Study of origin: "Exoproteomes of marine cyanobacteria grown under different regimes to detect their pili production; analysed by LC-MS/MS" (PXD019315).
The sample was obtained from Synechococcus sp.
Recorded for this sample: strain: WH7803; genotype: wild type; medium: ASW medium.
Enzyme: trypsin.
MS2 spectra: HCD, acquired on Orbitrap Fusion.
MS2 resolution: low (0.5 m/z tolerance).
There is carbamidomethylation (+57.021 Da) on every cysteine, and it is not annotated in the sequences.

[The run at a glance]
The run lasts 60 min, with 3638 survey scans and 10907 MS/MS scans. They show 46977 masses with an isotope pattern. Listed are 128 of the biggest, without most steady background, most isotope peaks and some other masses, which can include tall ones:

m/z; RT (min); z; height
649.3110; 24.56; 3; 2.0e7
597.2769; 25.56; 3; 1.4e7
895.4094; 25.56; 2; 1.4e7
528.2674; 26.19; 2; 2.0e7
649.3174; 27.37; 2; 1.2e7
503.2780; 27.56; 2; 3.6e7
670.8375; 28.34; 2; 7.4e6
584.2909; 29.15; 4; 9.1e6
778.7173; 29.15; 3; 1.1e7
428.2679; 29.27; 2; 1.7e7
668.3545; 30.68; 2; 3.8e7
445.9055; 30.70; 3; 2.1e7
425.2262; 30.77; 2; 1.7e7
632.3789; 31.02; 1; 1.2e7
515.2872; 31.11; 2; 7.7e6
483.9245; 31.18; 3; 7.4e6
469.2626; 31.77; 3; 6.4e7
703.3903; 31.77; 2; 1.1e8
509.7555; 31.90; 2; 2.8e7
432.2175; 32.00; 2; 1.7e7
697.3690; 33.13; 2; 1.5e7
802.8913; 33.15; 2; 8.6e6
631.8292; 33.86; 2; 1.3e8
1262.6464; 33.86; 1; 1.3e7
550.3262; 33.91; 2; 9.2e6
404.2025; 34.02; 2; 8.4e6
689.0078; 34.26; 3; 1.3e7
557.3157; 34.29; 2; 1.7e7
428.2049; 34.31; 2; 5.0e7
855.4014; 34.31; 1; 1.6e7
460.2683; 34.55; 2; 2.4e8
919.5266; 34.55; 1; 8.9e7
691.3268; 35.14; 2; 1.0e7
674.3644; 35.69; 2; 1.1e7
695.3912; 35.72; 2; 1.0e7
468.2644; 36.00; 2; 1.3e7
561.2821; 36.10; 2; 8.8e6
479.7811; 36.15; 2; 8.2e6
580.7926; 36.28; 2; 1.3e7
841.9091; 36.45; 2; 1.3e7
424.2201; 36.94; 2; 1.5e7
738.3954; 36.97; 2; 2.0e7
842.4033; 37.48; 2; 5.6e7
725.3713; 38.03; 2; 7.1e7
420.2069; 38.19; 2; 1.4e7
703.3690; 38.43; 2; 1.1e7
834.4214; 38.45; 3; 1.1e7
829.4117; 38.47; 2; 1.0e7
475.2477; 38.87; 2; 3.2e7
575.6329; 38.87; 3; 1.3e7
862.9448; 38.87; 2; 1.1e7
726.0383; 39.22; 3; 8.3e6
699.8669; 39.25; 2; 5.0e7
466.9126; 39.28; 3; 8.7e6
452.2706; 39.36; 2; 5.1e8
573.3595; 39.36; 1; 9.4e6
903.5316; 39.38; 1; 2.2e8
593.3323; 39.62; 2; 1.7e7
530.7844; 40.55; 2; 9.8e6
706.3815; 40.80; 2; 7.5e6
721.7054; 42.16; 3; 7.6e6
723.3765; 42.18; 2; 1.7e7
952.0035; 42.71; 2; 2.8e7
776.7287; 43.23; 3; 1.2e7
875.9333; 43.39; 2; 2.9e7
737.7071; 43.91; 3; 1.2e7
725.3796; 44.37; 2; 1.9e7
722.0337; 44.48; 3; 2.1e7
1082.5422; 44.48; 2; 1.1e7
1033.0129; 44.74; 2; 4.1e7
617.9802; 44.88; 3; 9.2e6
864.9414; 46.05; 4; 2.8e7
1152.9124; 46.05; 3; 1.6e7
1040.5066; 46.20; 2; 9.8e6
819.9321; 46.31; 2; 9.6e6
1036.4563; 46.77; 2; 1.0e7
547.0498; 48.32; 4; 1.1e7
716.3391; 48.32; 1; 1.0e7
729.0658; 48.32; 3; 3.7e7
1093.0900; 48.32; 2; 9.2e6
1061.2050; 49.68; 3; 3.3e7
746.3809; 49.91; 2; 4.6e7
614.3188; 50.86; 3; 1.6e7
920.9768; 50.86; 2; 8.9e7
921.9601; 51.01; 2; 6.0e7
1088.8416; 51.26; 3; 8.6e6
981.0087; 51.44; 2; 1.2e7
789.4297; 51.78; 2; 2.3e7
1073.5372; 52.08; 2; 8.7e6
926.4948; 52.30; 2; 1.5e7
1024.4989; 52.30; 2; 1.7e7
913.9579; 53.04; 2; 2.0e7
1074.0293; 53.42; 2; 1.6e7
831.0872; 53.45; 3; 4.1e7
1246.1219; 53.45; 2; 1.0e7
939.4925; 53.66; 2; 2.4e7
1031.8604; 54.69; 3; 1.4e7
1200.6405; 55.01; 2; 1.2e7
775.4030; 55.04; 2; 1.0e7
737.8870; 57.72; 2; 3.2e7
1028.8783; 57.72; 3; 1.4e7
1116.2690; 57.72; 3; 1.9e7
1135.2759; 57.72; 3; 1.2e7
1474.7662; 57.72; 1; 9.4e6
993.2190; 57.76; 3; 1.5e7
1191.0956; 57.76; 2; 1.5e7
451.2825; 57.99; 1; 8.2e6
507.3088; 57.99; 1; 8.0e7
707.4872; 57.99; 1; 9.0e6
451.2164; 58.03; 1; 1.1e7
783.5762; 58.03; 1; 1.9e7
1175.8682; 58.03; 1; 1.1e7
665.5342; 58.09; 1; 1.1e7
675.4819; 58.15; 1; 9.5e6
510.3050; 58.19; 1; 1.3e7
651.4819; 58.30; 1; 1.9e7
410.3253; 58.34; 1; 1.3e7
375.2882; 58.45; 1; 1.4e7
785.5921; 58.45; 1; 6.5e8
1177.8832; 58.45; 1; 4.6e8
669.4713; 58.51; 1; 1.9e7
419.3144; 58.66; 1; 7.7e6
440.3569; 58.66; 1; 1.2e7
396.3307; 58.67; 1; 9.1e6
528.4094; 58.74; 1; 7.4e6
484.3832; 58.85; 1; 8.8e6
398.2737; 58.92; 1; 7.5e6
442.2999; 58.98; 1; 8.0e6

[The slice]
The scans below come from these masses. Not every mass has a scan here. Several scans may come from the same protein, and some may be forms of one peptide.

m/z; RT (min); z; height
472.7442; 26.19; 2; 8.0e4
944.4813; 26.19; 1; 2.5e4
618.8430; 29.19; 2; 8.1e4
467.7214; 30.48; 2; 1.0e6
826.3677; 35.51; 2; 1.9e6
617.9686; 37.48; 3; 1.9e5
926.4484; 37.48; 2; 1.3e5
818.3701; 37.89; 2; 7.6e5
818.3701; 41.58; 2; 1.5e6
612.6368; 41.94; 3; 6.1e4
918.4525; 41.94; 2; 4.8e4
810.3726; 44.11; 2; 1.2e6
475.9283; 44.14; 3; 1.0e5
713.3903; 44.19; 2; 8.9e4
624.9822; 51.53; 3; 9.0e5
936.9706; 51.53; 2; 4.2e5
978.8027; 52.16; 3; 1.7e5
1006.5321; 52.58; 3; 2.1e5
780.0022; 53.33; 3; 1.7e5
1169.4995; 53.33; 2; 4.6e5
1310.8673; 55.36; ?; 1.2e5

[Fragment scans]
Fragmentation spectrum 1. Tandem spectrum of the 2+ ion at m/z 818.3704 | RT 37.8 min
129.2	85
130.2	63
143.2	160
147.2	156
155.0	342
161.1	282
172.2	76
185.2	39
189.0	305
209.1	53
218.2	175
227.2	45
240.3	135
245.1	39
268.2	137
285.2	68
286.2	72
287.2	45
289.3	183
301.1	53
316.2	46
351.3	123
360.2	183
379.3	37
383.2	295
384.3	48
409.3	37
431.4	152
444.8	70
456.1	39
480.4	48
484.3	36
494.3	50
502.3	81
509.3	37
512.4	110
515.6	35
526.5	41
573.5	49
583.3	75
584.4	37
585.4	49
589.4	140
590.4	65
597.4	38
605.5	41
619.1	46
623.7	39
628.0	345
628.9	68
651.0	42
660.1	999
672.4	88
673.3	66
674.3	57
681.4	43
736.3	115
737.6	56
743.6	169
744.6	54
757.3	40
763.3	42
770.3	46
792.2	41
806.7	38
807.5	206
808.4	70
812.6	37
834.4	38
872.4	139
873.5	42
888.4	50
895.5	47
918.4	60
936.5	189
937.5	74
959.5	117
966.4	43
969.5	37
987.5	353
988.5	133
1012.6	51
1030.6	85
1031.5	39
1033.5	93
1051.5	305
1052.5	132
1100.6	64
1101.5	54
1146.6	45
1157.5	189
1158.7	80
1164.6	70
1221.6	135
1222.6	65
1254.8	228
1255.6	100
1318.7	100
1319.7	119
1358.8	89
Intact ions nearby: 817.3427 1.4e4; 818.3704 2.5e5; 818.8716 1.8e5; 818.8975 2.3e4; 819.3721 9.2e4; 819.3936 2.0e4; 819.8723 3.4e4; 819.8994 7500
Annotation: 129.2: y1-H2O, 147.2: y1, 161.1: a2, 189.0: b2, 218.2: y2, 289.3: y3, 360.2: y4, 585.4: b6, 590.4: y6, 660.1: y13^2+, 672.4: a7, 918.4: y9-H2O, 936.5: y9, 937.5: y9 M+1, 1033.5: y10-H2O, 1051.5: y10, 1052.5: y10 M+1, 1146.6: y11-H2O, 1164.6: y11, 1221.6: y12, 1222.6: y12 M+1, 1318.7: y13
Candidate: GMEPGIDQAM(+15.99)TEAAAK (0.99)

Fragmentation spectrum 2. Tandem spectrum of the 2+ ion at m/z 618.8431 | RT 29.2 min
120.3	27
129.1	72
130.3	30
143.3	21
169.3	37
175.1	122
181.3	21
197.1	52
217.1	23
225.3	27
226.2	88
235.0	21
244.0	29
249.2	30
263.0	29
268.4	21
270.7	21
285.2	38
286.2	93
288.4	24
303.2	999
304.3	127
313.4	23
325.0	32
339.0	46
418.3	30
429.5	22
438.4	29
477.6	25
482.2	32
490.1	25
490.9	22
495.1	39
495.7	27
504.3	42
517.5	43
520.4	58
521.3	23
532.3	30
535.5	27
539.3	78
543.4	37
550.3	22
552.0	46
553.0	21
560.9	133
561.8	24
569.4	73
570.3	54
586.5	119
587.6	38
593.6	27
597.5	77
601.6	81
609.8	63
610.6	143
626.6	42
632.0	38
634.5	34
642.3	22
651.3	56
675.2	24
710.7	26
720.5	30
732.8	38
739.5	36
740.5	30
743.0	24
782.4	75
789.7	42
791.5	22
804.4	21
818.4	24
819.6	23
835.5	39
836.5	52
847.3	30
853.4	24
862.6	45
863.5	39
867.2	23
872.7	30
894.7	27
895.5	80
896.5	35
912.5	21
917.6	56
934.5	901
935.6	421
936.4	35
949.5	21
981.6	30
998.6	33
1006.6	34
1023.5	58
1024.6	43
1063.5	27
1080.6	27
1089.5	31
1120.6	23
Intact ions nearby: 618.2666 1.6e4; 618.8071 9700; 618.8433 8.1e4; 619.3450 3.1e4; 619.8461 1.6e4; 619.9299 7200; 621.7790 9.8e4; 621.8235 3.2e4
Annotation: 175.1: y1, 197.1: b2, 286.2: y2-NH3, 303.2: y2, 418.3: y3, 586.5: y5, 587.6: y5 M+1, 651.3: b6, 782.4: y7-NH3, 912.5: y8, 917.6: b9-NH3, 934.5: b9, 935.6: b9 M+1, 1023.5: y9-NH3, 1024.6: y9-NH3 M+1
Candidate: VPQLGRPADQR (0.99)

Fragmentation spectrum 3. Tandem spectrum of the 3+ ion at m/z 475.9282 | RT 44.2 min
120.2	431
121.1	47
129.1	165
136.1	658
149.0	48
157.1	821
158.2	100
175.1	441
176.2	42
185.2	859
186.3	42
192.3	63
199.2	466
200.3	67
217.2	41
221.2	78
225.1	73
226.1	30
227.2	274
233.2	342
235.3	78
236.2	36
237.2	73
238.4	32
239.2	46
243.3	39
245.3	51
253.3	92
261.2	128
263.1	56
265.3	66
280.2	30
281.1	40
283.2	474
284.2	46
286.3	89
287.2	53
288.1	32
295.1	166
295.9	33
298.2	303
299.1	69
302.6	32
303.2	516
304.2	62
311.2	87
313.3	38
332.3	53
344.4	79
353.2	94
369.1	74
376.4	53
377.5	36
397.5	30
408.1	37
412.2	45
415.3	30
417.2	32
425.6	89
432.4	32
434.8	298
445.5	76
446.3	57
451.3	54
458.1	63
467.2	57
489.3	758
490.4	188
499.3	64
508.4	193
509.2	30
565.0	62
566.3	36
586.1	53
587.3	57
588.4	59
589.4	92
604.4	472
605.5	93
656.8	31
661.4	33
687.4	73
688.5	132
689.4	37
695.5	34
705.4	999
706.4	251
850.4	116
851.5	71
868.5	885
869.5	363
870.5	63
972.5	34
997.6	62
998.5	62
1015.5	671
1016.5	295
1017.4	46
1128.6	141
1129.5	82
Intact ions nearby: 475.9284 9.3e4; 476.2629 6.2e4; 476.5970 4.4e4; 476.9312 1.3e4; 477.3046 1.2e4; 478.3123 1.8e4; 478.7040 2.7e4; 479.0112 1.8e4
Annotation: 120.2: imm F, 136.1: imm Y, 157.1: y1-H2O or a2, 175.1: y1, 185.2: b2, 280.2: b3-H2O, 286.3: y2-NH3, 298.2: b3, 303.2: y2, 353.2: y6^2+, 434.8: y7^2+, 489.3: y4, 490.4: y4 M+1, 508.4: y8^2+, 565.0: y9^2+, 587.3: y5-NH3, 604.4: y5, 605.5: y5 M+1, 705.4: y6, 706.4: y6 M+1, 850.4: y7-H2O, 851.5: y7-H2O M+1, 868.5: y7, 869.5: y7 M+1, 1015.5: y8, 1016.5: y8 M+1, 1128.6: y9, 1129.5: y9 M+1
Candidate: LALLFYTDGEKR (0.99)

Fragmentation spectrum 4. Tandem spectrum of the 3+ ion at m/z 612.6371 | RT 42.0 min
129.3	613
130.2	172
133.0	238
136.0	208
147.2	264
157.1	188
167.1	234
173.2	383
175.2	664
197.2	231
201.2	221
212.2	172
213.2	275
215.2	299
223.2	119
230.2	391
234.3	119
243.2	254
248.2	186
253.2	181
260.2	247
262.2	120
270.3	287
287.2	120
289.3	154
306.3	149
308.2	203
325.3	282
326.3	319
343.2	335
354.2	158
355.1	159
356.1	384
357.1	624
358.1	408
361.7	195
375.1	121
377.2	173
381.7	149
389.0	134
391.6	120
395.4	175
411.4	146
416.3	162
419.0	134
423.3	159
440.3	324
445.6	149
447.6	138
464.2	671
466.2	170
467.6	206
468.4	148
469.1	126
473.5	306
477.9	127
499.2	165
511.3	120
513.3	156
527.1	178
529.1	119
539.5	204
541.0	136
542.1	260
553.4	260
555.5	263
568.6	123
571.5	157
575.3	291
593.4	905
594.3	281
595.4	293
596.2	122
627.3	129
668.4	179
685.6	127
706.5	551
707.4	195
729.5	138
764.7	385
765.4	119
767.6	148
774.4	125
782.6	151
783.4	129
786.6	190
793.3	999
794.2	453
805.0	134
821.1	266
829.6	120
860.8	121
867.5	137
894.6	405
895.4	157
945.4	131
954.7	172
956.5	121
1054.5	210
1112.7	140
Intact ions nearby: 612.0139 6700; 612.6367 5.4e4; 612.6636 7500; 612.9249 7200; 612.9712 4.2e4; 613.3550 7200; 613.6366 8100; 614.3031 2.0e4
Annotation: 157.1: y1-H2O, 175.2: y1, 212.2: b2-H2O, 213.2: b2-NH3, 230.2: b2, 306.3: y2, 325.3: b3-H2O, 326.3: b3-NH3, 343.2: b3, 377.2: y3, 423.3: b4-NH3, 440.3: b4, 464.2: y4, 575.3: y5-H2O, 593.4: y5, 594.3: y5 M+1, 668.4: b6, 706.5: y6, 707.4: y6 M+1, 765.4: b7-NH3, 782.6: b7, 793.3: y7, 794.2: y7 M+1, 894.6: y8, 895.4: y8 M+1, 1054.5: y9
Candidate: TKLPDLNCTSIESAMR (0.99)

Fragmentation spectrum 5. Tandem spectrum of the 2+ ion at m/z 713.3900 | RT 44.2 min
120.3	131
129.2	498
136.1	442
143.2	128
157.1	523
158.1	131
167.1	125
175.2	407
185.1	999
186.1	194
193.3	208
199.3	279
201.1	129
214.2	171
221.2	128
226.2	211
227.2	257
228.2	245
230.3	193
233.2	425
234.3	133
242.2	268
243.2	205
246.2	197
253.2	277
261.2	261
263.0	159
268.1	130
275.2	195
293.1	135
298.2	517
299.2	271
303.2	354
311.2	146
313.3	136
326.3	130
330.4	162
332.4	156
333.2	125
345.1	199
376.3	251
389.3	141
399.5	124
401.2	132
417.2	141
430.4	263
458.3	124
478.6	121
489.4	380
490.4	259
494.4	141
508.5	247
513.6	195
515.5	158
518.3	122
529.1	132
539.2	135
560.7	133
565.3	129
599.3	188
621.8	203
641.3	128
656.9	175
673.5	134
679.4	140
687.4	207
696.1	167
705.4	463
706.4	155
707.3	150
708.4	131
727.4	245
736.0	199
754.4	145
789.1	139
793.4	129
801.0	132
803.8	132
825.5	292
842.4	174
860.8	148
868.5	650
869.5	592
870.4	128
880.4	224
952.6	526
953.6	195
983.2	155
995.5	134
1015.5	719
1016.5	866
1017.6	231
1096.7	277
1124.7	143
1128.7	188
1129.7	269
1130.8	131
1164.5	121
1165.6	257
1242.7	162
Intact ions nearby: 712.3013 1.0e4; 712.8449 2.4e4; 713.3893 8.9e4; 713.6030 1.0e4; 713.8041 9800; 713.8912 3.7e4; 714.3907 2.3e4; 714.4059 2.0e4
The same neutral mass as scan 3, at another charge and at about the same time. The peaks in common include that scan's b3, y1, y2, y4, y6, y7, y8 and y9.
Annotation: 120.3: imm F, 136.1: imm Y, 157.1: a2, 167.1: b2-H2O, 175.2: y1, 185.1: b2, 298.2: b3, 303.2: y2, 489.4: y4, 656.9: y11^2+, 687.4: y6-H2O, 705.4: y6, 706.4: y6 M+1, 868.5: y7, 1015.5: y8, 1128.7: y9
Candidate: LALLFYTDGEKR (0.99)

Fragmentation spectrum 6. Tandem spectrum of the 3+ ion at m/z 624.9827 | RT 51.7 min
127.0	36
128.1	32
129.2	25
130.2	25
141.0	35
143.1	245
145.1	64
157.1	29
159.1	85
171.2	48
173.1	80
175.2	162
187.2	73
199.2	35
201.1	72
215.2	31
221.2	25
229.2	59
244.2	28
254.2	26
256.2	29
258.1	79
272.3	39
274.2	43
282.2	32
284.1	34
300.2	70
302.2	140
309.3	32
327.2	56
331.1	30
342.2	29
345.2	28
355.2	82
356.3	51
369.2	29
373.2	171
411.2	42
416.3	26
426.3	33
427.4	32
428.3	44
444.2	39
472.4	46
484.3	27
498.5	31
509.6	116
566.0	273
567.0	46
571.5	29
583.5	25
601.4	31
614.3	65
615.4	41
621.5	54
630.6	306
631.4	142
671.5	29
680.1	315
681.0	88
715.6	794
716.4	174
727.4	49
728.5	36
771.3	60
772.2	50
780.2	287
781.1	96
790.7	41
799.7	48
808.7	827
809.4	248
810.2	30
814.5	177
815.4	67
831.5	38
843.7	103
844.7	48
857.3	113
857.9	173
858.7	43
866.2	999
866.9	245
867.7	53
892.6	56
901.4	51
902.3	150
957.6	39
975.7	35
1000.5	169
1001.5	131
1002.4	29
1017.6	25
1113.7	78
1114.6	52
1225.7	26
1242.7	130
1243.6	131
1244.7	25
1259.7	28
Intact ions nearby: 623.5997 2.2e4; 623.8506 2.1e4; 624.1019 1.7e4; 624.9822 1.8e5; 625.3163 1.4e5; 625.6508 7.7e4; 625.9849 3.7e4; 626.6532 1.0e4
Annotation: 143.1: b2, 159.1: imm W, 175.2: y1, 258.1: b3, 331.1: y2, 373.2: y5^2+, 444.2: b5, 509.6: y7^2+, 566.0: y8^2+, 614.3: b7, 630.6: y9^2+, 680.1: y10^2+, 715.6: y11^2+, 780.2: y12^2+, 808.7: y13^2+, 814.5: y6-NH3, 815.4: y6-NH3 M+1, 831.5: y6, 857.3: y14-H2O^2+ or y14-NH3^2+, 866.2: y14^2+, 1000.5: y7-NH3, 1001.5: y7-NH3 M+1, 1017.6: y7, 1242.7: b12, 1259.7: y9
Candidate: AAN(+0.98)GEAVELWSLWNRR (0.98)

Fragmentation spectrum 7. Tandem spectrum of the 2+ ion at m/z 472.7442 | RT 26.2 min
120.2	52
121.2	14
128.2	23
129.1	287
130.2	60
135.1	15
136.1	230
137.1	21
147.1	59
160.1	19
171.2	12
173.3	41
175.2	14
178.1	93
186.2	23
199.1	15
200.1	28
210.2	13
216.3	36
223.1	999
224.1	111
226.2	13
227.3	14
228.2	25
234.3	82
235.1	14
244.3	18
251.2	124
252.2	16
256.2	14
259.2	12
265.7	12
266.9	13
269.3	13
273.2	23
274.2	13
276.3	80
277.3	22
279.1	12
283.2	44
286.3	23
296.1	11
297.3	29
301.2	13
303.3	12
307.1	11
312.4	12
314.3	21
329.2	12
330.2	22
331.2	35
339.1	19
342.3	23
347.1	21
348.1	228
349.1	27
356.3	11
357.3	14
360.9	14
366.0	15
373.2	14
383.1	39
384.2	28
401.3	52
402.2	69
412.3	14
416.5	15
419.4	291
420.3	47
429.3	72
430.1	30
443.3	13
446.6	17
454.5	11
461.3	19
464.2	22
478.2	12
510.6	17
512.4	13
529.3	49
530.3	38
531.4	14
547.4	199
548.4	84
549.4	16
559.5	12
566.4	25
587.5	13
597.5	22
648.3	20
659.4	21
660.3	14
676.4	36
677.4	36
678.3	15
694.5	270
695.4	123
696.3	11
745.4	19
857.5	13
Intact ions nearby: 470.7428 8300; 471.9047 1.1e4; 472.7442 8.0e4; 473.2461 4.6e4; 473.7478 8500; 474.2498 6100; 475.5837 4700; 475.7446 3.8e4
Annotation: 120.2: imm F, 129.1: y1-H2O, 136.1: imm Y, 147.1: y1, 216.3: y2-H2O, 223.1: a2, 234.3: y2, 251.2: b2, 330.2: y3-H2O, 331.2: y3-NH3, 348.1: y3 or y6^2+, 401.3: y4-H2O, 402.2: y4-NH3, 419.4: y4, 420.3: y4 M+1, 529.3: y5-H2O, 547.4: y5, 548.4: y5 M+1, 597.5: b5, 676.4: y6-H2O, 677.4: y6-NH3, 678.3: y6-NH3 M+1, 694.5: y6, 695.4: y6 M+1
Candidate: SYFKANSK (0.98)

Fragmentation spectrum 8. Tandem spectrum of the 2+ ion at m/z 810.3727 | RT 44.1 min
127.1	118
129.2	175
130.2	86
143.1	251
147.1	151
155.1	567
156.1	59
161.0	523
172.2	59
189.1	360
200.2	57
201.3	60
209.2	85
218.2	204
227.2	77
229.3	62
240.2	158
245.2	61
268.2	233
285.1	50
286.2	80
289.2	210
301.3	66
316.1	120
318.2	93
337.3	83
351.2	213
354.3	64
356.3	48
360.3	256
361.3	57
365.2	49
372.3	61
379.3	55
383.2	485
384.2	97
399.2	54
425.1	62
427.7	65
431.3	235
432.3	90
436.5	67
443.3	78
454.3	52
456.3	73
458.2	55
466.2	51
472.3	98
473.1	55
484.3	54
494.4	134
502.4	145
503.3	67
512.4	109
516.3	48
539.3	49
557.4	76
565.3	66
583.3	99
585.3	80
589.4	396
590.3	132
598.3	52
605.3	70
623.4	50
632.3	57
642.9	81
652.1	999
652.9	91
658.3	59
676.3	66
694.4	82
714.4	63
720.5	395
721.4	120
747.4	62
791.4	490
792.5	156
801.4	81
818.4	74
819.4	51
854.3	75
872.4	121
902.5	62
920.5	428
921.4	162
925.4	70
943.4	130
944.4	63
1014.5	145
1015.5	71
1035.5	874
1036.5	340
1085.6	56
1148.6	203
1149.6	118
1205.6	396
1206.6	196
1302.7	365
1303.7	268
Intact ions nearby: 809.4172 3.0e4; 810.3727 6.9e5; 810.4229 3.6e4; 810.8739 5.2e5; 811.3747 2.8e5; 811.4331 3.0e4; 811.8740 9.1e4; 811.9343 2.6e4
Against scan 1, the neutral mass is about 16.00 Da lighter. Shared peaks include scan 1's b2, b6, y1, y2, y3, y4 and y6. Shifted by that mass: scan 1's y9 to 920.5, y10 to 1035.5, y11 to 1148.6, y12 to 1205.6, y13 to 1302.7.
Annotation: 129.2: y1-H2O, 147.1: y1, 161.0: a2, 189.1: b2, 200.2: y2-H2O, 218.2: y2, 289.2: y3, 318.2: b3, 360.3: y4, 361.3: y4 M+1, 454.3: b5-H2O, 472.3: b5, 557.4: a6, 585.3: b6, 590.3: y6, 642.9: y13-H2O^2+, 652.1: y13^2+, 721.4: y7, 801.4: precursor-H2O^2+, 902.5: y9-H2O, 920.5: y9, 921.4: y9 M+1, 1035.5: y10, 1036.5: y10 M+1, 1148.6: y11, 1149.6: y11 M+1, 1205.6: y12, 1206.6: y12 M+1, 1302.7: y13, 1303.7: y13 M+1
Candidate: GMEPGIDQAMTEAAAK (0.99)

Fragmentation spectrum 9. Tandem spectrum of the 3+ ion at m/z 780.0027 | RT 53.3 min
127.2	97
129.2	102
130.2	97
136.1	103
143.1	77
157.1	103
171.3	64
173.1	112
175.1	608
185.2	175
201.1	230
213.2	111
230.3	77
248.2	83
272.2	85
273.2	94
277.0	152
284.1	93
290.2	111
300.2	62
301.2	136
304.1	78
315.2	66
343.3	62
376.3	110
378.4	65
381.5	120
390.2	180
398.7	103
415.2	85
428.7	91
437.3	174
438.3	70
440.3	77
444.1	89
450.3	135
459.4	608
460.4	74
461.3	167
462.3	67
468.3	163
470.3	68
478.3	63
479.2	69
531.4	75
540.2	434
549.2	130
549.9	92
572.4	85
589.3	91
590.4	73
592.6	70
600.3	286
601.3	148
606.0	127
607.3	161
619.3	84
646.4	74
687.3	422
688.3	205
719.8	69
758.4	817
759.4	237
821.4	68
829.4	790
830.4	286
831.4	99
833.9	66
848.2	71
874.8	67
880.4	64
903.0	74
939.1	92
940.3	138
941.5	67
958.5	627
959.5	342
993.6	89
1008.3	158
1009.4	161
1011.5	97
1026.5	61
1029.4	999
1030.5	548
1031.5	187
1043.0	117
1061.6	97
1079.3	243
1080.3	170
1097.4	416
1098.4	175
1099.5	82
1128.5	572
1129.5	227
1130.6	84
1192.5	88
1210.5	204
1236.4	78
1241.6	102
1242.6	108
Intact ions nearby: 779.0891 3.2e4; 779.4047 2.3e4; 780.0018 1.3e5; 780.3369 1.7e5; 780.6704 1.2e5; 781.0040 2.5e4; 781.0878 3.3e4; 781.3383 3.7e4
Annotation: 136.1: imm Y, 175.1: y1, 290.2: y2, 415.2: y7^2+, 437.3: y3, 438.3: y3 M+1, 479.2: b4, 540.2: b10-H2O^2+, 549.2: b10^2+, 589.3: b5-H2O, 600.3: y4, 601.3: y4 M+1, 606.0: b11^2+, 607.3: b5, 687.3: y5, 688.3: y5 M+1, 758.4: y6, 759.4: y6 M+1, 829.4: y7, 830.4: y7 M+1, 941.5: y8-NH3, 958.5: y8, 959.5: y8 M+1, 1009.4: b9-NH3, 1011.5: y9-H2O, 1026.5: b9, 1029.4: y9, 1030.5: y9 M+1, 1097.4: b10, 1098.4: b10 M+1, 1128.5: y10, 1129.5: y10 M+1, 1192.5: b11-H2O, 1210.5: b11, 1241.6: y11
Candidate: M(+15.99)ETTQGDCSALVAEAASYFDR (0.99)

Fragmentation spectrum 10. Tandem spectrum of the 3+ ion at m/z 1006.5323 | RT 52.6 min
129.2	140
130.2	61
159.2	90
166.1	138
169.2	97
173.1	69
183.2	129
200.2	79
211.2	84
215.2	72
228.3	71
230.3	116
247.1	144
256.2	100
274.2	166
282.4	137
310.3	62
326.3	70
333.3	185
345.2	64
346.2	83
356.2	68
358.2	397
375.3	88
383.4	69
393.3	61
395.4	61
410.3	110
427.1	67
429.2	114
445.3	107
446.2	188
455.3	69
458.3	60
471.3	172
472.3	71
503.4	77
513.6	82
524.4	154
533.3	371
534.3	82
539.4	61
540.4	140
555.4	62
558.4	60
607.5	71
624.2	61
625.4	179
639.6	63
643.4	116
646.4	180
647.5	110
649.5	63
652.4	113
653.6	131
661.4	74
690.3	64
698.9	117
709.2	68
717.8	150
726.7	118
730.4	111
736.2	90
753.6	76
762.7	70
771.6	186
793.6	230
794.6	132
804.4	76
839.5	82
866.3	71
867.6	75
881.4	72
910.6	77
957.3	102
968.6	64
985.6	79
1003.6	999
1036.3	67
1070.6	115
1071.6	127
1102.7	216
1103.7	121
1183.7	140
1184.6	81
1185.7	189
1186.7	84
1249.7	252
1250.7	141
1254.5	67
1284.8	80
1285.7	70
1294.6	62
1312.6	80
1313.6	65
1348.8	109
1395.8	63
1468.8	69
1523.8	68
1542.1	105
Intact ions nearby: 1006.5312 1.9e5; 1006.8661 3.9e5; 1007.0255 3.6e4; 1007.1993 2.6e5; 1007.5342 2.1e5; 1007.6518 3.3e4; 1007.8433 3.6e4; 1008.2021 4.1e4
Annotation: 129.2: y1-H2O, 173.1: b2, 256.2: b3-H2O, 274.2: b3, 333.3: y3, 345.2: b4, 395.4: b9^2+, 429.2: y4-NH3 or b5-NH3, 446.2: b5 or y4, 533.3: y5, 534.3: y5 M+1, 625.4: y11^2+, 643.4: b8-H2O, 646.4: y6, 661.4: b8, 736.2: b16^2+, 771.6: b17^2+, 793.6: y7, 794.6: y7 M+1, 839.5: y24^3+, 985.6: y9-H2O, 1003.6: y9, 1070.6: b12, 1102.7: y10, 1103.7: y10 M+1, 1183.7: b13, 1184.6: b13 M+1, 1249.7: y11, 1250.7: y11 M+1, 1348.8: y12, 1395.8: b15-H2O, 1523.8: b17-H2O
Candidate: GDTATGGTKPAILETGAQVM(+15.99)VPLFLSIGEK (0.99)

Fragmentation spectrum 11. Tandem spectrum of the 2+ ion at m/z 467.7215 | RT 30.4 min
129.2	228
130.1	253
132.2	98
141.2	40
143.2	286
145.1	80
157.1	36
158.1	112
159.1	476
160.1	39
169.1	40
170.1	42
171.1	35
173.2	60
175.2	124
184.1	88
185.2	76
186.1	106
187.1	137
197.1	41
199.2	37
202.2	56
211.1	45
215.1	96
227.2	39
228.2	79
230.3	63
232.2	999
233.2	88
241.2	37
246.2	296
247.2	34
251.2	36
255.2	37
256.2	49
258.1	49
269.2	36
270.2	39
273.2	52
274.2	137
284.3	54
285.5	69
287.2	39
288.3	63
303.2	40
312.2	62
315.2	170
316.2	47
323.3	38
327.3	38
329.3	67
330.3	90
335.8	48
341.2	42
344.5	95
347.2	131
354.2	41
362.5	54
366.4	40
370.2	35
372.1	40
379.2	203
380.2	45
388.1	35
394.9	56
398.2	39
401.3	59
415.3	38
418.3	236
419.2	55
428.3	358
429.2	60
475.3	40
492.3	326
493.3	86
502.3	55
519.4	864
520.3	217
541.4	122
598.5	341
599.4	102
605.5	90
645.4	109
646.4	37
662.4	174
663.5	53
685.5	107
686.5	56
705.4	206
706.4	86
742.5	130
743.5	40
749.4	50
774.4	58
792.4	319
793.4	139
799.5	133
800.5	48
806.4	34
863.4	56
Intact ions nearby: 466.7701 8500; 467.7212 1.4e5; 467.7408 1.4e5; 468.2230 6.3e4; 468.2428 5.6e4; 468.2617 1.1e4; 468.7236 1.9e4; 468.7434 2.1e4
Annotation: -
Candidate: unknown

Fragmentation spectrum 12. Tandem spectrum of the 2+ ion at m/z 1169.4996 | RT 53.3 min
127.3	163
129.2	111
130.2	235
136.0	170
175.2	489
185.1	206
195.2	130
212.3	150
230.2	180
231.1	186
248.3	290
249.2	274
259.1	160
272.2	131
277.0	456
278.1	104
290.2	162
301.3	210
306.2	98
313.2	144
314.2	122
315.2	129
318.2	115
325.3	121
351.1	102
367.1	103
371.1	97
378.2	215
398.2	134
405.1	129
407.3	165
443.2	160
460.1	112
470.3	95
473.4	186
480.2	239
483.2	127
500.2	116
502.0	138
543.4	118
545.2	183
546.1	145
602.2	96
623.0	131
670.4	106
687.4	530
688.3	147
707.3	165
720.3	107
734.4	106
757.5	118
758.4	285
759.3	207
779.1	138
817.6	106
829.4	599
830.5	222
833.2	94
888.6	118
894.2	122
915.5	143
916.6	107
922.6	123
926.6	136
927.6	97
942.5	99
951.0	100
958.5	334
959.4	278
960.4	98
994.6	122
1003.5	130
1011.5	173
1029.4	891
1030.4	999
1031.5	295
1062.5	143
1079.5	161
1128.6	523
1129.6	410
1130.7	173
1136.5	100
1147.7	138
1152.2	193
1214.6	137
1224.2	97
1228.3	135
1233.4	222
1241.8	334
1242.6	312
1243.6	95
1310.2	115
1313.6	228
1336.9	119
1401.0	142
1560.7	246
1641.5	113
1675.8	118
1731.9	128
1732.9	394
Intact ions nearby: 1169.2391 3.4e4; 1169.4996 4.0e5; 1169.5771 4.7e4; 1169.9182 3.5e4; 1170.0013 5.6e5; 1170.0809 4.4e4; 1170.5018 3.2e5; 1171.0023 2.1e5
Same neutral mass as scan 9, in a different charge state and at about the same time. Recurring here: scan 9's y2, y5, y6, y7, y8, y9, y10 and y11.
Annotation: 136.0: imm Y, 175.2: y1, 259.1: b2-H2O, 277.0: b2, 290.2: y2, 378.2: b3, 687.4: y5, 688.3: y5 M+1, 758.4: y6, 829.4: y7, 830.5: y7 M+1, 958.5: y8, 1011.5: y9-H2O, 1029.4: y9, 1128.6: y10, 1129.6: y10 M+1, 1241.8: y11, 1242.6: y11 M+1, 1731.9: y16
Candidate: M(+15.99)ETTQGDCSALVAEAASYFDR (0.99)

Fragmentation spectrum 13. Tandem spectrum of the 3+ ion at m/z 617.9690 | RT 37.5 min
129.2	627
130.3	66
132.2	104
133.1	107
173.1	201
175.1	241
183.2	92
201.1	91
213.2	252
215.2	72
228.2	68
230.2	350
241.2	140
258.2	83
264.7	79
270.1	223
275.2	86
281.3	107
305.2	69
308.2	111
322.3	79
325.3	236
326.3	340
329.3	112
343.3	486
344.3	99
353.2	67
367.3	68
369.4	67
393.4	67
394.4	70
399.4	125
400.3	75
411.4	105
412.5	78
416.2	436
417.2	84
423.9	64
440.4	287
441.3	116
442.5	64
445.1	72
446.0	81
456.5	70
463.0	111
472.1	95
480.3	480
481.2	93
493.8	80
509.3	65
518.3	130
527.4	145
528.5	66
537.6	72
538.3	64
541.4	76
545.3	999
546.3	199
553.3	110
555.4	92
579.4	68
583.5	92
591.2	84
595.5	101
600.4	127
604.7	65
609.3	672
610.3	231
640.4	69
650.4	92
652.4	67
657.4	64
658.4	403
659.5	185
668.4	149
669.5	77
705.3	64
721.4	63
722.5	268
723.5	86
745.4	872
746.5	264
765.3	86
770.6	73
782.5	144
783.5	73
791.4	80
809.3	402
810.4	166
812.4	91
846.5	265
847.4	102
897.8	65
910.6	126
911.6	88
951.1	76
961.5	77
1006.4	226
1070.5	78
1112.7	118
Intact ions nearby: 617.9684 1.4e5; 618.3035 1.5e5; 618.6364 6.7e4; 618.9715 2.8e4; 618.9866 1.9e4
Compared with scan 4, the neutral mass is about 16.00 Da heavier. The peaks in common include that scan's b2, b3, b4, b6, b7 and y1. Shifted by that mass: scan 4's y2 to 322.3, y3 to 393.4, y4 to 480.3, y5 to 609.3, y6 to 722.5.
Annotation: 175.1: y1, 213.2: b2-NH3, 230.2: b2, 322.3: y2, 343.3: b3, 393.4: y3, 440.4: b4, 441.3: b4 M+1, 480.3: y4, 481.2: y4 M+1, 555.4: b5, 609.3: y5, 610.3: y5 M+1, 650.4: b6-H2O, 668.4: b6, 669.5: b6 M+1, 705.3: y6-NH3, 721.4: b13-H2O^2+, 722.5: y6, 723.5: y6 M+1, 782.5: b7, 783.5: b7 M+1, 791.4: y7-H2O, 809.3: y7, 810.4: y7 M+1, 812.4: y14^2+, 910.6: y8, 911.6: y8 M+1, 1070.5: y9
Candidate: TKLPDLNCTSIESAM(+15.99)R (0.99)

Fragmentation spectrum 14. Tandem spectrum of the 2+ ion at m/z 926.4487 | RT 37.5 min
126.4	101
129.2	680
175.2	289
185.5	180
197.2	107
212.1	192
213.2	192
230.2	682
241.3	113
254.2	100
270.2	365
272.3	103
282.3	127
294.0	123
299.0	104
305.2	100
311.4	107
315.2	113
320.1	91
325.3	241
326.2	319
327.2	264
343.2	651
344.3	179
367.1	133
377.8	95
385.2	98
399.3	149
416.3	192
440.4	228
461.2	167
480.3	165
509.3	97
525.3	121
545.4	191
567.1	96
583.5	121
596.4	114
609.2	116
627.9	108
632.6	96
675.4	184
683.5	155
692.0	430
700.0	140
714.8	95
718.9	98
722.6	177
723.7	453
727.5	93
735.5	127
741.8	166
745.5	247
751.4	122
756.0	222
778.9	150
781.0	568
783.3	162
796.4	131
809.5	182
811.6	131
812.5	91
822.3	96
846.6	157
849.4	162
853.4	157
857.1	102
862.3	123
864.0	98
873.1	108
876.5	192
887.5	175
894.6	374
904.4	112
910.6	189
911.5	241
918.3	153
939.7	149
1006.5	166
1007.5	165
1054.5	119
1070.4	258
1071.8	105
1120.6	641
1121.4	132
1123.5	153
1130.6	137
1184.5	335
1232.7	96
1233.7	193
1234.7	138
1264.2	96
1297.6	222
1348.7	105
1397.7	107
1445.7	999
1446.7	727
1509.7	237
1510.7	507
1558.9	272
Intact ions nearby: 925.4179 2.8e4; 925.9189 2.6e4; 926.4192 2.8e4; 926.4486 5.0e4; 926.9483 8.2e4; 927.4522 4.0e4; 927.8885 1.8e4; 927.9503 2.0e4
Same neutral mass as scan 13, in a different charge state and at about the same time. Shared peaks include that scan's b3, b4, y1, y4, y5, y7, y8 and y9.
Annotation: 175.2: y1, 212.1: b2-H2O, 213.2: b2-NH3, 230.2: b2, 315.2: a3, 325.3: b3-H2O, 326.2: b3-NH3, 343.2: b3, 440.4: b4, 480.3: y4, 609.2: y5, 809.5: y7, 910.6: y8, 1070.4: y9, 1130.6: b10, 1184.5: y10, 1297.6: y11, 1509.7: y13
Candidate: TKLPDLNCTSIESAM(+15.99)R (0.99)

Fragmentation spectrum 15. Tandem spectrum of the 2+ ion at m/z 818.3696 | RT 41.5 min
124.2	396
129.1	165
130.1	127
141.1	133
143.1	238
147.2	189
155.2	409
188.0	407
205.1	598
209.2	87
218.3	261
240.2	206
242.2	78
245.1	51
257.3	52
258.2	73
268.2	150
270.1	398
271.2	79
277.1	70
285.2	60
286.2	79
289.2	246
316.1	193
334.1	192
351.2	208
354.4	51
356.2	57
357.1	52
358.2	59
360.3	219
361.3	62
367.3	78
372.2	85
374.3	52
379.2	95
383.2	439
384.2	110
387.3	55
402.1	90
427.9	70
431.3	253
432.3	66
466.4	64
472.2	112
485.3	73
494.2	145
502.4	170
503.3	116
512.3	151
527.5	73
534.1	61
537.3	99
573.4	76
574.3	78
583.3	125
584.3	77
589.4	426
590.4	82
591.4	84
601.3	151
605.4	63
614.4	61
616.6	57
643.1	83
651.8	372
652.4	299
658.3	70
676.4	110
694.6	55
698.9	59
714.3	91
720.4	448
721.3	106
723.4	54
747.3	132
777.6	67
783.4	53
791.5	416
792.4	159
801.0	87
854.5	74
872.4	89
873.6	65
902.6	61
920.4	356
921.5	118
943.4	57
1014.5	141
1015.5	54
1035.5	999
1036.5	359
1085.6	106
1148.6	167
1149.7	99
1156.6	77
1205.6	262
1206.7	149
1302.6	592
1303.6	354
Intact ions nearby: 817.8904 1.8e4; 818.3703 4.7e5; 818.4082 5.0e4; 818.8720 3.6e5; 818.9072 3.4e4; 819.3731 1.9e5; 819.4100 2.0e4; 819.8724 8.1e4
The same precursor as scan 1, but 4 min later. A modification may sit on another residue here, which would move the fragments between the two sites. Recurring here: scan 1's y1, y2, y3 and y4.
Annotation: 129.1: y1-H2O, 147.2: y1, 205.1: b2, 218.3: y2, 289.2: y3, 316.1: b3-H2O, 334.1: b3, 360.3: y4, 361.3: y4 M+1, 431.3: b4, 432.3: b4 M+1, 472.2: y5-NH3, 583.3: b6-H2O, 601.3: b6, 651.8: y13^2+, 721.3: y7, 792.4: y8, 902.6: y9-H2O, 920.4: y9, 921.5: y9 M+1, 1035.5: y10, 1036.5: y10 M+1, 1148.6: y11, 1149.7: y11 M+1, 1205.6: y12, 1206.7: y12 M+1, 1302.6: y13, 1303.6: y13 M+1
Candidate: GM(+15.99)EPGIDQAMTEAAAK (0.99)

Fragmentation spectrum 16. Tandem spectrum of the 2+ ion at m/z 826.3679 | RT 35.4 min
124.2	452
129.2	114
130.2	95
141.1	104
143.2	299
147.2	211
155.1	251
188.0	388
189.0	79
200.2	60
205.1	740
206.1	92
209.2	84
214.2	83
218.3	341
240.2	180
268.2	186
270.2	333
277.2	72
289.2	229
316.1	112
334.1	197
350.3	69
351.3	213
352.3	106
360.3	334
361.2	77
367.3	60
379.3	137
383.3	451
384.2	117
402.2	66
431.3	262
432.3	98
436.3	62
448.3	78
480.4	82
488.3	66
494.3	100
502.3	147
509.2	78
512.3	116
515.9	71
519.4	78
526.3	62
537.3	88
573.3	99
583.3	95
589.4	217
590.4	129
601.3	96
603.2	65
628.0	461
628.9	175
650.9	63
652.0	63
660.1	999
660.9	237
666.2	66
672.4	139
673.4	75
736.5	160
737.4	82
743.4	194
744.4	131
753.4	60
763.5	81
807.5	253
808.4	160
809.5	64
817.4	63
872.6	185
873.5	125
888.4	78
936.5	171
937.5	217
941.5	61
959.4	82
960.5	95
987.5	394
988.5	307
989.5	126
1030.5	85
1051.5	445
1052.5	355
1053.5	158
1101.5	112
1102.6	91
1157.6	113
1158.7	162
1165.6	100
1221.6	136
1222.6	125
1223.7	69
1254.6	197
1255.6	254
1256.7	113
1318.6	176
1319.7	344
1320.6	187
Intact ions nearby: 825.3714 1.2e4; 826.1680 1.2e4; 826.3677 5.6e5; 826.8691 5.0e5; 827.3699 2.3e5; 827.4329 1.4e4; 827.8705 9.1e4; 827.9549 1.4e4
Compared with scan 1, this peptide measures about 15.99 Da heavier. Recurring here: that scan's y2, y3, y4, y9, y10, y12, y13 and y13^2+. Shifted by that mass: scan 1's b2 to 205.1, b6 to 601.3.
Annotation: 129.2: y1-H2O, 147.2: y1, 200.2: y2-H2O, 205.1: b2, 218.3: y2, 289.2: y3, 316.1: b3-H2O, 334.1: b3, 360.3: y4, 361.2: y4 M+1, 431.3: b4, 432.3: b4 M+1, 488.3: b5, 526.3: y10^2+, 573.3: a6 or y6-NH3, 583.3: b6-H2O, 601.3: b6, 650.9: y13-H2O^2+, 660.1: y13^2+, 737.4: y7, 808.4: y8, 809.5: y8 M+1, 817.4: precursor-H2O^2+, 936.5: y9, 1051.5: y10, 1052.5: y10 M+1, 1221.6: y12, 1222.6: y12 M+1, 1318.6: y13
Candidate: GM(+15.99)EPGIDQAM(+15.99)TEAAAK (0.99)

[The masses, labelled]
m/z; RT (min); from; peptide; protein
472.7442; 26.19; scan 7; SYFKANSK; -
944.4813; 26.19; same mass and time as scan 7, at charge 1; SYFKANSK; -
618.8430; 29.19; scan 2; VPQLGRPADQR; -
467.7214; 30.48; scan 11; not assigned; -
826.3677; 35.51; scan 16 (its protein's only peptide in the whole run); GM(+15.99)EPGIDQAM(+15.99)TEAAAK; Ferredoxin--NADP reductase (A0ABT6EZN3) (rests on one peptide)
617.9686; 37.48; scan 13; TKLPDLNCTSIESAM(+15.99)R; -
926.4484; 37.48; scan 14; TKLPDLNCTSIESAM(+15.99)R; -
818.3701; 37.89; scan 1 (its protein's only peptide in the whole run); GMEPGIDQAM(+15.99)TEAAAK; Ferredoxin--NADP reductase (A0ABT6EZN3) (rests on one peptide)
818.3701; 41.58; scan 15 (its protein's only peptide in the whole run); GM(+15.99)EPGIDQAMTEAAAK; Ferredoxin--NADP reductase (A0ABT6EZN3) (rests on one peptide)
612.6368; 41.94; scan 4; TKLPDLNCTSIESAMR; -
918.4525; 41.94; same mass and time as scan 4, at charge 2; TKLPDLNCTSIESAMR; -
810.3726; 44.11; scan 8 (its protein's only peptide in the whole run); GMEPGIDQAMTEAAAK; Ferredoxin--NADP reductase (A0ABT6EZN3) (rests on one peptide)
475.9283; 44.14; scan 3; LALLFYTDGEKR; -
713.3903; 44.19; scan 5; LALLFYTDGEKR; -
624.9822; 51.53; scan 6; AAN(+0.98)GEAVELWSLWNRR; -
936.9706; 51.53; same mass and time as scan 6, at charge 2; AAN(+0.98)GEAVELWSLWNRR; -
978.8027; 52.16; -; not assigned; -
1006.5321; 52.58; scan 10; GDTATGGTKPAILETGAQVM(+15.99)VPLFLSIGEK; -
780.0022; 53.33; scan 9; M(+15.99)ETTQGDCSALVAEAASYFDR; -
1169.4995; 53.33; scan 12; M(+15.99)ETTQGDCSALVAEAASYFDR; -
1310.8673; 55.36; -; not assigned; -